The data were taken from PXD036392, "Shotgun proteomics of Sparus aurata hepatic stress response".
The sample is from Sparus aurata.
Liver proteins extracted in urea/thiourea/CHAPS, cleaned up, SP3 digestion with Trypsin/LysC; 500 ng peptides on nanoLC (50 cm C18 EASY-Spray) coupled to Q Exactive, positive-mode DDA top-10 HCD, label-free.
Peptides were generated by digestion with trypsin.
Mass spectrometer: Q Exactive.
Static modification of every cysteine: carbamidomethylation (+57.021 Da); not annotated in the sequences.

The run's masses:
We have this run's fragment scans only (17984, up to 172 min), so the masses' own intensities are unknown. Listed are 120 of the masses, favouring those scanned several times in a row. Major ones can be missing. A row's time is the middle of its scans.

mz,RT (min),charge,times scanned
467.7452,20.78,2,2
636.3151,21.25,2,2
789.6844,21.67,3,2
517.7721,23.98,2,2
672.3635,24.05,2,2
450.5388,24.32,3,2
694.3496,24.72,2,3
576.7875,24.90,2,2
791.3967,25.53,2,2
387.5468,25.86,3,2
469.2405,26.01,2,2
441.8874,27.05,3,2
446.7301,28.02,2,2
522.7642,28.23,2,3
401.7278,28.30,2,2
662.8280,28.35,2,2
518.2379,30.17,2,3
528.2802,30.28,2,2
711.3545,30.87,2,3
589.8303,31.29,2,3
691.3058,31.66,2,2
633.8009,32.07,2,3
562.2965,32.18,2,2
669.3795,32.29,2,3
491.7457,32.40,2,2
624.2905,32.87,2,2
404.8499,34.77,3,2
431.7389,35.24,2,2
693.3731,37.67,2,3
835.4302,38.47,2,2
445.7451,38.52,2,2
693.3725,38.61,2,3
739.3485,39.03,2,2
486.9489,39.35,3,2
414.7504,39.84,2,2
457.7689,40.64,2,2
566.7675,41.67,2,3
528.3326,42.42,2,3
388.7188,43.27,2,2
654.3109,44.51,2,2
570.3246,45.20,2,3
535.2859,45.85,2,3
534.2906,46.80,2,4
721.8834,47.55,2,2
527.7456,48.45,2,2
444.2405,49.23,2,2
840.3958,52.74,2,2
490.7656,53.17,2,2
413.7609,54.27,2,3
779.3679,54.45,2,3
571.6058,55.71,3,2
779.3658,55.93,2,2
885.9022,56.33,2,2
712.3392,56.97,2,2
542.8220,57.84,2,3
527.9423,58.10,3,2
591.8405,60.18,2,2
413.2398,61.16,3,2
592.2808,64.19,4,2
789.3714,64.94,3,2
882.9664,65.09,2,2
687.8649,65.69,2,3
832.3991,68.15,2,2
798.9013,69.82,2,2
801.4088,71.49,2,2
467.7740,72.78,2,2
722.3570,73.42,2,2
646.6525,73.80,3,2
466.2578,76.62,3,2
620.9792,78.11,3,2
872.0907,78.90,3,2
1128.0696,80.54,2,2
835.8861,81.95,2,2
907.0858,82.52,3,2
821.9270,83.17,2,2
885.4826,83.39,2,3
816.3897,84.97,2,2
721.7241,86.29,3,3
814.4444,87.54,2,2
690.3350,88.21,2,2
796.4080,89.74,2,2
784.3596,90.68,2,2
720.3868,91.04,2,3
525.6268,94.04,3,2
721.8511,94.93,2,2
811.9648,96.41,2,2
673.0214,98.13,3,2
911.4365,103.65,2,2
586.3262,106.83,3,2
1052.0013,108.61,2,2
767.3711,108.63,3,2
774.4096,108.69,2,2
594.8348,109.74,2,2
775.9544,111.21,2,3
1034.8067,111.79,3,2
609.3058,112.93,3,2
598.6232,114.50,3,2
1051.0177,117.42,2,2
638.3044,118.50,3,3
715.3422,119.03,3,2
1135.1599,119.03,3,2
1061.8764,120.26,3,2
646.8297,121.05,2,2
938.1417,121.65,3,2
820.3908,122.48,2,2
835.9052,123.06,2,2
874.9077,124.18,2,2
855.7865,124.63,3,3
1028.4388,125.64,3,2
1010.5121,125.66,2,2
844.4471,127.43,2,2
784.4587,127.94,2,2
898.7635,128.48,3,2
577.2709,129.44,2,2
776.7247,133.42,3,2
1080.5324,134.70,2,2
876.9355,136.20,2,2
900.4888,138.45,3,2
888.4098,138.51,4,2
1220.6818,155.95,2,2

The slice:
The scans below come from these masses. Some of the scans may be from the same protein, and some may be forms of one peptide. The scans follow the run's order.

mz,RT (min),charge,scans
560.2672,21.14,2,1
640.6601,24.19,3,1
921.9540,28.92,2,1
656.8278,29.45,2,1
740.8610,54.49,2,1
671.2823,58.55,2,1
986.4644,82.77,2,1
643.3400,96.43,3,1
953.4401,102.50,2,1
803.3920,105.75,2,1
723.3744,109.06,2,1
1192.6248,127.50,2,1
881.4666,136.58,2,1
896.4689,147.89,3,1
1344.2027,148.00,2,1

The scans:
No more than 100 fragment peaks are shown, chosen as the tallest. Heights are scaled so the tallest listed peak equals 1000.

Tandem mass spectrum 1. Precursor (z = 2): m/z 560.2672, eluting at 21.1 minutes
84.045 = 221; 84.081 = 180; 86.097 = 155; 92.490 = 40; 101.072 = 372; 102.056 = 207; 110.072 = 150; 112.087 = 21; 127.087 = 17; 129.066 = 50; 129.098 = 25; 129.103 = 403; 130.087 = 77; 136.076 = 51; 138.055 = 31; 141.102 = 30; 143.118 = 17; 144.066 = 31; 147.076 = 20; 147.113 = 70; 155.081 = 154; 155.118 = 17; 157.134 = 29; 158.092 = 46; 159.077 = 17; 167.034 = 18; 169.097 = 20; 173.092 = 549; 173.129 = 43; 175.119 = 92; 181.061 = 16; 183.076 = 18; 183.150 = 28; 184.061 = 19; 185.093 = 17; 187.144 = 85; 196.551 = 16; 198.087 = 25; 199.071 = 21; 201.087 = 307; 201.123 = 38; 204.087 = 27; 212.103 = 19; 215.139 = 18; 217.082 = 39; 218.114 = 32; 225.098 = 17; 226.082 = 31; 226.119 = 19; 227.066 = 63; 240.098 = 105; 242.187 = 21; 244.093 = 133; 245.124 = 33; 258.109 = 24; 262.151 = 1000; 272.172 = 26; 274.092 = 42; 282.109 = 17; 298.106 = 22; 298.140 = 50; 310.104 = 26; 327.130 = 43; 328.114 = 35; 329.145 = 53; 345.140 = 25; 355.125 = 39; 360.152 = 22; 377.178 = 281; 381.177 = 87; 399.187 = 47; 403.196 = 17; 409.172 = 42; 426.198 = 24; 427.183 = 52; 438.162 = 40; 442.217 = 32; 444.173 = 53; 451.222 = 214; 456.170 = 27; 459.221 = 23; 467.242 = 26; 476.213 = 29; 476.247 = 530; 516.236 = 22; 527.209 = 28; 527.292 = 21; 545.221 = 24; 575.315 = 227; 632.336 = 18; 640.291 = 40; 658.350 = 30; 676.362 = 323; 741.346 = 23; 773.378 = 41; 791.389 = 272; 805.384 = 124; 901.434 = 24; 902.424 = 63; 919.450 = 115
Best candidate: AEQDTVVDSR (near certain, 99%)
From: Thyroxine-binding globulin (LOC115581111, A0A671VW10)
Matched peaks:
  262.151 y2
  173.092 a2
  476.247 y4
  101.072 imm. Q
  676.362 y6
  201.087 b2
  377.178 y3
  791.389 y7
  575.315 y5
  84.045 imm. E-H2O
  451.222 y8-H2O(2+)
  102.056 imm. E
  244.093 internal QD
  919.450 y8
  240.098 internal EQ-H2O
  175.119 y1
  902.424 y8-NH3
  329.145 b3
  444.173 b4
  158.092 y1-NH3
  173.129 internal TV-CO
  327.130 internal QDT-H2O
  773.378 y7-H2O
  217.082 internal DT
  201.123 internal TV
  245.124 y2-NH3
  658.350 y6-H2O
  527.209 b5-H2O
  345.140 internal QDT
  258.109 internal EQ
  545.221 b5
  901.434 y8-H2O
  459.221 y4-NH3
  516.236 y9-NH3(2+)
  360.152 y3-NH3
  112.087 imm. R-NH3
  199.071 internal DT-H2O
  183.076 b2-H2O

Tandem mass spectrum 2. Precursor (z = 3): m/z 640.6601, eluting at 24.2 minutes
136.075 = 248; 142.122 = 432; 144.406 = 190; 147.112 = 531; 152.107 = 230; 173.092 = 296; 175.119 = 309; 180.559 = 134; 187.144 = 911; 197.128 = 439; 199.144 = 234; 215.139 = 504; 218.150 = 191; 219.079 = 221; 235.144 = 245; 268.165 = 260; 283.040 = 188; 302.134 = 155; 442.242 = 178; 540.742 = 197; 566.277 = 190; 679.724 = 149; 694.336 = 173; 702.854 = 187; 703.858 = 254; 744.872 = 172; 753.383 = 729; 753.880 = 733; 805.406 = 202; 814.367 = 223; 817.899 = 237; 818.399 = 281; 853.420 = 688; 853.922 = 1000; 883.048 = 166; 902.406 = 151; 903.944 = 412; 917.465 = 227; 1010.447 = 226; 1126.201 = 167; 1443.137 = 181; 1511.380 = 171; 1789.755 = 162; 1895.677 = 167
Best candidate: LTAETGSRPDVVQSSSSAK (near certain, 99%)
From: UBX domain-containing protein 6 (UBXN6, A0A671VZ04)
Matched peaks:
  853.922 y17(2+)+i
  187.144 a2
  753.880 y15(2+)+i
  753.383 y15(2+)
  853.420 y17(2+)
  147.112 y1
  215.139 b2
  197.128 b2-H2O
  903.944 y18(2+)
  173.092 internal TA
  818.399 y16(2+)+i
  268.165 b3-H2O
  817.899 y16(2+)
  199.144 internal VV
  218.150 y2
  566.277 y6
  702.854 y14(2+)
  694.336 y7
  744.872 y15-NH3(2+)
  302.134 internal TAE

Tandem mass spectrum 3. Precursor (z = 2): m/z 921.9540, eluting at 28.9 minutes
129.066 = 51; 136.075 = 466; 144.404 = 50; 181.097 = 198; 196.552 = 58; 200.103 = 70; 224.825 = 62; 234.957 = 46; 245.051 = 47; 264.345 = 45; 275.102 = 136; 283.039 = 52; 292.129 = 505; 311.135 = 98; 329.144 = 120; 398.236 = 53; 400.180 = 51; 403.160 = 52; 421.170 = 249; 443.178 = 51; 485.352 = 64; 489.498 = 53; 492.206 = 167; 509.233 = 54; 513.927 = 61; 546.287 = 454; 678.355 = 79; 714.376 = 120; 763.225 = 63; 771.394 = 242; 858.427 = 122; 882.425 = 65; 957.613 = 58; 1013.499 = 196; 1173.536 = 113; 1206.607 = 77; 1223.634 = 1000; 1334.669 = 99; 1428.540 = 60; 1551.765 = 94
Best candidate: YQEAQPINQGPAPSSQK (near certain, 99%)
From: Catenin delta 1 (CTNND1, A0A671YXH2)
Matched peaks:
  1223.634 y12
  292.129 b2
  136.075 imm. Y
  546.287 y5
  421.170 b3
  771.394 y8
  1013.499 y10
  492.206 b4
  275.102 b2-NH3
  329.144 internal QEA
  714.376 y7
  1334.669 y13-NH3
  311.135 internal QEA-H2O
  1551.765 y15
  1206.607 y12-NH3
  200.103 internal AQ
  882.425 y9-NH3
  403.160 b3-H2O
  400.180 internal PSSQ

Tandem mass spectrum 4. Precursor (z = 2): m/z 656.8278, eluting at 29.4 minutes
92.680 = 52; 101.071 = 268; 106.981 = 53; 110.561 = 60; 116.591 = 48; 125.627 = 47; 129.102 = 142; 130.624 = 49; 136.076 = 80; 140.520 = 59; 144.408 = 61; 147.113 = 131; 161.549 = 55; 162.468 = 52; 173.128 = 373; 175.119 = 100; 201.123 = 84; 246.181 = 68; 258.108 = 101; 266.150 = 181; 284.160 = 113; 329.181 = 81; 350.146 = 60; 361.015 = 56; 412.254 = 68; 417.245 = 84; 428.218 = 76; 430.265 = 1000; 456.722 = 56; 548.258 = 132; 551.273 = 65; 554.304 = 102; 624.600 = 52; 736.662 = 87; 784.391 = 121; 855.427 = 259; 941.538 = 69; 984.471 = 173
Best candidate: SLQEAETHLER (near certain, 99%)
From: SIS domain-containing protein (gckr, A0A671YWS5)
Matched peaks:
  173.128 a2
  101.071 imm. Q
  855.427 y7
  984.471 y8
  548.258 y9-NH3(2+)
  784.391 y6
  554.304 y4
  175.119 y1
  201.123 b2
  417.245 y3
  329.181 b3
  428.218 y7(2+)

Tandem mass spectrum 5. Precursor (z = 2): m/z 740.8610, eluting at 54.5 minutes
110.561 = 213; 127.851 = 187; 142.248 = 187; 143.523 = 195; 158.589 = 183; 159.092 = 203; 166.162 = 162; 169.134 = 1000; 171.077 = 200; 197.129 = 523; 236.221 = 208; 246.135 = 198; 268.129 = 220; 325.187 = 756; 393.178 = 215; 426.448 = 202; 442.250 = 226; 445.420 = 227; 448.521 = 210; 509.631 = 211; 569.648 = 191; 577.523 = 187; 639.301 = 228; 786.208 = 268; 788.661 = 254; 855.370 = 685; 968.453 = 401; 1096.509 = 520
Best candidate: TSPVQISEAEYEK (very likely, 90%)
From: Frataxin, mitochondrial (FXN, A0A671VJA1)
Matched peaks:
  325.187 internal PVQ
  855.370 y7
  1096.509 y9
  968.453 y8
  639.301 y5
  268.129 b3-H2O
  171.077 b2-H2O

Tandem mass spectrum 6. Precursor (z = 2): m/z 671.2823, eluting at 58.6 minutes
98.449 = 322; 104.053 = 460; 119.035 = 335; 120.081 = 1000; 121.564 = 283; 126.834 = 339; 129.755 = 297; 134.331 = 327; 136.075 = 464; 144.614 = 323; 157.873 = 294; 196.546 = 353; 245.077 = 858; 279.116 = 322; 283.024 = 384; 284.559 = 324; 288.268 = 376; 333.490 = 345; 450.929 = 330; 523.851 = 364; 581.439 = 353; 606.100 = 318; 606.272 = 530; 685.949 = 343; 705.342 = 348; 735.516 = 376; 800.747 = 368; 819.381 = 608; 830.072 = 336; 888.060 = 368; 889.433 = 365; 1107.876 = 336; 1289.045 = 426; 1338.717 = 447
Best candidate: EDMFNVDENTK (very likely, 90%)
From: Thyroxine-binding globulin (LOC115581111, A0A671VW10)
Matched peaks:
  120.081 imm. F
  245.077 b2
  819.381 y7
  606.272 y5
  104.053 imm. M
  705.342 y6

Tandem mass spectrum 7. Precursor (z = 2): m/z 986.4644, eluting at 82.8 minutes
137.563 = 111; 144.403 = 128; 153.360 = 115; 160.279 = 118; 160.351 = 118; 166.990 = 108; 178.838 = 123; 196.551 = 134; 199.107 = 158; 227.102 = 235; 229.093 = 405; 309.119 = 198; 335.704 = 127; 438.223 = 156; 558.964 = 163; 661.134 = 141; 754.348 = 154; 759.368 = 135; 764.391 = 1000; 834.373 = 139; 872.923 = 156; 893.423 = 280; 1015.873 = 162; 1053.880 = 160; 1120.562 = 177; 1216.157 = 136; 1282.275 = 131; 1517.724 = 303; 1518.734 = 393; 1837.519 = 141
Best candidate: NNPEPWNNLEPTQQYK (very likely, 90%)
From: Cytochrome c oxidase subunit NDUFA4 (A0A671YN93)
Matched peaks:
  764.391 y6
  229.093 b2
  1518.734 y12+i
  1517.724 y12
  893.423 y7
  227.102 internal PE
  309.119 b3-NH3
  1120.562 y9
  199.107 internal PT
  754.348 internal PWNNLE
  759.368 y12(2+)

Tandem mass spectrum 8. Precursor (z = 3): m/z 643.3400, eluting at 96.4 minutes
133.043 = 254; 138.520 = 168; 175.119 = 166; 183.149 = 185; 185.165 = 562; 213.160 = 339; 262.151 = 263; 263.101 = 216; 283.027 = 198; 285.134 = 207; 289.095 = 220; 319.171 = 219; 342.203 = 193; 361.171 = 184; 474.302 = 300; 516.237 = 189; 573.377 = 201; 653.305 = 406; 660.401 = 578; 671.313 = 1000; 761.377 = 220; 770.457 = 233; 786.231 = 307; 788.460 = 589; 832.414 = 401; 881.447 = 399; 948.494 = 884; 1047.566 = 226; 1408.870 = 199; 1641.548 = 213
Best candidate: HFEVSAPLVCQSVLVSR (near certain, 99%)
From: Chromosome 11 open reading frame 54 (C11orf54, A0A671U1P1)
Matched peaks:
  671.313 b6
  948.494 y8
  788.460 y7
  660.401 y6
  653.305 b6-H2O
  881.447 b8
  474.302 y4
  262.151 y2
  133.043 imm. C(cam)
  770.457 y7-H2O
  1047.566 y9
  289.095 internal CQ
  285.134 b2
  573.377 y5
  175.119 y1
Likely co-fragmented peptide: LVELAEALESGR [z=2] - b2 213.160, y3 319.171, b3 342.203, y7 761.377, y8 832.414

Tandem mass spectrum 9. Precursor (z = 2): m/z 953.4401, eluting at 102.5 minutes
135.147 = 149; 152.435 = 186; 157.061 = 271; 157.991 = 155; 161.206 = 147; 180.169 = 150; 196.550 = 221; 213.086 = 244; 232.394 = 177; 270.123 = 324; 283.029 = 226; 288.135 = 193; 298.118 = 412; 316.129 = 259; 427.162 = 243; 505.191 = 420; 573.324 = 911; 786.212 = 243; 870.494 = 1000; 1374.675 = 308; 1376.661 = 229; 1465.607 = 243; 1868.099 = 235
Best candidate: EWESPDYEPSLPISEK (very likely, 90%)
From: SIS domain-containing protein (gckr, A0A671YWS5)
Matched peaks:
  870.494 y8
  573.324 y5
  505.191 internal PDYE
  298.118 b2-H2O
  1374.675 y12
  316.129 b2
  213.086 internal PD
  427.162 b3-H2O
  288.135 a2

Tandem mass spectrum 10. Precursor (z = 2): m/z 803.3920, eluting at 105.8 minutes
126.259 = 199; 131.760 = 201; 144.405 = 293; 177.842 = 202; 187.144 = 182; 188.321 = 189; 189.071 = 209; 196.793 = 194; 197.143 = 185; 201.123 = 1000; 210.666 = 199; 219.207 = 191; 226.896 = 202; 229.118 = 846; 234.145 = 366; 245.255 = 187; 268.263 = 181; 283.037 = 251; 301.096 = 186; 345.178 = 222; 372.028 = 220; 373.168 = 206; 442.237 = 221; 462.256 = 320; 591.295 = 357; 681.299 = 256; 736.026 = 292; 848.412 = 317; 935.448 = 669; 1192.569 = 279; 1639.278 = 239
Best candidate: DLANGSLSWAEVESK (near certain, 99%)
From: Glycine--tRNA ligase (GARS1, A0A671WEN4)
Matched peaks:
  201.123 a2
  229.118 b2
  935.448 y8
  234.145 y2
  591.295 y5
  462.256 y4
  848.412 y7
  1192.569 y11
  345.178 y3-H2O

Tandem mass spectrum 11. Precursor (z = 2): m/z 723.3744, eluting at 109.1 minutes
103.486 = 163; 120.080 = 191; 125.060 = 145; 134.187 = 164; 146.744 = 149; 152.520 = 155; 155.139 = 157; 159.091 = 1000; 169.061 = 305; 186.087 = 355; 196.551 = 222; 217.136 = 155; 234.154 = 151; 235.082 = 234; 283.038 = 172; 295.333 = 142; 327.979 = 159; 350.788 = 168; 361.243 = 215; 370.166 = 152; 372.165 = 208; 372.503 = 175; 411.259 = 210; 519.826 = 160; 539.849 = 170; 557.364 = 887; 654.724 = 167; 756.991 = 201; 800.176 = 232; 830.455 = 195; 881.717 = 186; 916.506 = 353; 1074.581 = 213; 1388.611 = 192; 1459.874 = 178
Best candidate: GQWASPFDPVLTK (very likely, 90%)
From: Thyroxine-binding globulin (LOC115581111, A0A671VW10)
Matched peaks:
  159.091 imm. W
  557.364 y5
  186.087 b2
  916.506 y8
  169.061 b2-NH3
  361.243 y3
  1074.581 y10
  411.259 internal PVLT
  372.165 b3
  120.080 imm. F

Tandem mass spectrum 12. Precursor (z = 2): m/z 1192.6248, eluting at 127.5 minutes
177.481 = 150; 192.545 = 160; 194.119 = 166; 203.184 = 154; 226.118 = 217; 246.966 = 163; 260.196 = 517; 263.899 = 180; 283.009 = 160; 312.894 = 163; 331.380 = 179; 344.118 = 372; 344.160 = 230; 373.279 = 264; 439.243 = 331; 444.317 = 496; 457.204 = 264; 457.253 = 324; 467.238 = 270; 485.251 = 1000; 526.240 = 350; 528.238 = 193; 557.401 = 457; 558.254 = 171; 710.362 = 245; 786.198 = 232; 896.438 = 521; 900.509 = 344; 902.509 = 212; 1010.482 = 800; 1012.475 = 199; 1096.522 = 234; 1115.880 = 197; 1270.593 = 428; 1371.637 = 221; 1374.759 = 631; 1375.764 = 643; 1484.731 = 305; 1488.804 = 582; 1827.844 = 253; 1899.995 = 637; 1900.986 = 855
Best candidate: VFTHPQWNPYTINNDIALIK (near certain, 99%)
From: chymotrypsin (Q4QY74)
Matched peaks:
  485.251 b4
  1900.986 y16+i
  1010.482 b8
  1375.764 y12+i
  1899.995 y16
  1374.759 y12
  1488.804 y13
  896.438 b7
  260.196 y2
  444.317 y4
  557.401 y5
  1270.593 b10
  344.118 internal NND
  526.240 internal PQWN
  900.509 y8
  457.253 a4
  1484.731 b12
  467.238 b4-H2O
  373.279 y3
  457.204 internal INND
  1827.844 b15
  710.362 b6
  1371.637 b11
  226.118 internal PQ

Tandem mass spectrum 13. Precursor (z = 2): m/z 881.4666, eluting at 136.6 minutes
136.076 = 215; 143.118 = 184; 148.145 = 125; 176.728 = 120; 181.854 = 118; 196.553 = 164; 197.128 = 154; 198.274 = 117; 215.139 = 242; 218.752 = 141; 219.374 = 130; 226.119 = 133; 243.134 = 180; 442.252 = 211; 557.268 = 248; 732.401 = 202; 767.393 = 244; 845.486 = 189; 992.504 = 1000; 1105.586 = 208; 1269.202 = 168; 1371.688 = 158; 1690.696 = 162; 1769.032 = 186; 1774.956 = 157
Best candidate: ELLDSVLPQLYNETK (very likely, 90%)
From: Cullin-associated and neddylation-dissociated 1 (CAND1, A0A671W972)
Matched peaks:
  992.504 y8
  767.393 y6
  215.139 a2
  136.076 imm. Y
  1105.586 y9
  243.134 b2
  226.119 internal PQ

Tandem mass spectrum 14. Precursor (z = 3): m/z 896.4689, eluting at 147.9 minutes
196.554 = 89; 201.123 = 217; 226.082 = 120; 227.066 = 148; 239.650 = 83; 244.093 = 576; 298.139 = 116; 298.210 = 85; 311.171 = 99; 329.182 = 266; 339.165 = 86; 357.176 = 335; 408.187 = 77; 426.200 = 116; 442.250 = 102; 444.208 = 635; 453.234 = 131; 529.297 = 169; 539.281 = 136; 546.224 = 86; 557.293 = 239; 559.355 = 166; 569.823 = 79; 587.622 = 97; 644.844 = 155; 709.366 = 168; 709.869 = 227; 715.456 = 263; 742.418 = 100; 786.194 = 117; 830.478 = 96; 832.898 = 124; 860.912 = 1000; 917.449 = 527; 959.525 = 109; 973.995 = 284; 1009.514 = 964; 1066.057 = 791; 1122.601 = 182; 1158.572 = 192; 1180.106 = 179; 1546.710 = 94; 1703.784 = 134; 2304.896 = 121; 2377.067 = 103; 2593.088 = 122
Best candidate: SLQDIIAILGMDELSEEDRLTVAR (near certain, 99%)
From: ATP synthase subunit beta (ATP5F1B, A0A671YXY2)
Matched peaks:
  860.912 y15(2+)
  1009.514 y18(2+)
  1066.057 y19(2+)
  444.208 b4
  244.093 internal QD
  917.449 y16(2+)
  357.176 internal LQD
  973.995 y17(2+)
  329.182 b3
  715.456 y6
  557.293 b5
  709.869 y12(2+)+i
  201.123 b2
  1158.572 y10-NH3
  1122.601 y20(2+)
  1180.106 y21(2+)
  529.297 a5
  709.366 y12(2+)
  559.355 y5
  644.844 y11(2+)
  539.281 b5-H2O
  1703.784 y15-NH3
  426.200 b4-H2O
  959.525 y8
  311.171 b3-H2O
  830.478 y7
  298.210 internal IIA

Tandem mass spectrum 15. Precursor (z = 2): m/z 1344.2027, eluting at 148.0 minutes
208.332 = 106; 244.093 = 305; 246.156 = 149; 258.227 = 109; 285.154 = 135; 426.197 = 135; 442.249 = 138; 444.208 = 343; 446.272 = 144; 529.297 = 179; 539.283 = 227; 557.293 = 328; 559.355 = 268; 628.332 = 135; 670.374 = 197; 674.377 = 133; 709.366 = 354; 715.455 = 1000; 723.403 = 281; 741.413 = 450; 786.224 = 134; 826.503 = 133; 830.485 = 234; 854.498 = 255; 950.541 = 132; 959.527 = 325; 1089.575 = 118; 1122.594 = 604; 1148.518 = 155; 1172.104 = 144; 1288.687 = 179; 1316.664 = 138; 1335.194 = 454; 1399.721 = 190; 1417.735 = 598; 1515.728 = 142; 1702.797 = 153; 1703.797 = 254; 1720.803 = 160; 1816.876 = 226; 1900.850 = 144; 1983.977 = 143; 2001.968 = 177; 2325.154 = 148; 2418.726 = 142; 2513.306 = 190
Same neutral mass as scan 14, in a different charge state and at about the same time. The peaks in common include scan 14's b4, b5, y5, y6, y7, y8, y12(2+) and y20(2+).
Best candidate: SLQDIIAILGMDELSEEDRLTVAR (near certain, 99%)
From: ATP synthase subunit beta (ATP5F1B, A0A671YXY2)
Matched peaks:
  715.455 y6
  1122.594 y20(2+)
  1417.735 y12
  1335.194 parent-H2O(2+)
  741.413 b7
  709.366 y12(2+)
  444.208 b4
  557.293 b5
  959.527 y8
  244.093 internal QD
  723.403 b7-H2O
  559.355 y5
  854.498 b8
  1703.797 y15-NH3
  830.485 y7
  539.283 b5-H2O
  1816.876 y16-NH3
  670.374 b6
  1399.721 b13
  529.297 a5
  1288.687 y11
  1720.803 y15
  1702.797 y15-H2O
  246.156 y2
  2325.154 b21-H2O
  446.272 y4
  1515.728 y13-NH3
  426.197 b4-H2O
  826.503 a8

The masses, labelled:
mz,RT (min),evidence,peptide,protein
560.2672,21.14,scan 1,AEQDTVVDSR,Thyroxine-binding globulin (A0A671VW10)
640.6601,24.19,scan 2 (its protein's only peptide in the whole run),LTAETGSRPDVVQSSSSAK,UBXN6 (rests on one peptide)
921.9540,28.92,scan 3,YQEAQPINQGPAPSSQK,CTNND1
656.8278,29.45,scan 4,SLQEAETHLER,gckr
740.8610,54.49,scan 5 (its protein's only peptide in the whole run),TSPVQISEAEYEK,FXN (rests on one peptide)
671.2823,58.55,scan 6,EDMFNVDENTK,Thyroxine-binding globulin (A0A671VW10)
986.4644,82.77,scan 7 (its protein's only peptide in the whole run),NNPEPWNNLEPTQQYK,Cytochrome c oxidase subunit NDUFA4 (A0A671YN93) (rests on one peptide)
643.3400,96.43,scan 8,HFEVSAPLVCQSVLVSR,C11orf54
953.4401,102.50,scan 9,EWESPDYEPSLPISEK,gckr
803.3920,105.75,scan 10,DLANGSLSWAEVESK,GARS1
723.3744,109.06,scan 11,GQWASPFDPVLTK,Thyroxine-binding globulin (A0A671VW10)
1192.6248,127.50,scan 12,VFTHPQWNPYTINNDIALIK,chymotrypsin (Q4QY74)
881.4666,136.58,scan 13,ELLDSVLPQLYNETK,CAND1
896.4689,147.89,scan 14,SLQDIIAILGMDELSEEDRLTVAR,ATP5F1B
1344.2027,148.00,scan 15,SLQDIIAILGMDELSEEDRLTVAR,ATP5F1B

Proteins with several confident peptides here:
- Scans 1, 6 and 11: 3 peptides of Thyroxine-binding globulin (LOC115581111, A0A671VW10). These scans cover residues 29-38 and 212-235 of its 414 residues.
- Scans 4 and 9: 2 peptides of SIS domain-containing protein (gckr, A0A671YWS5). These scans cover residues 15-30 and 578-588 of its 615 residues.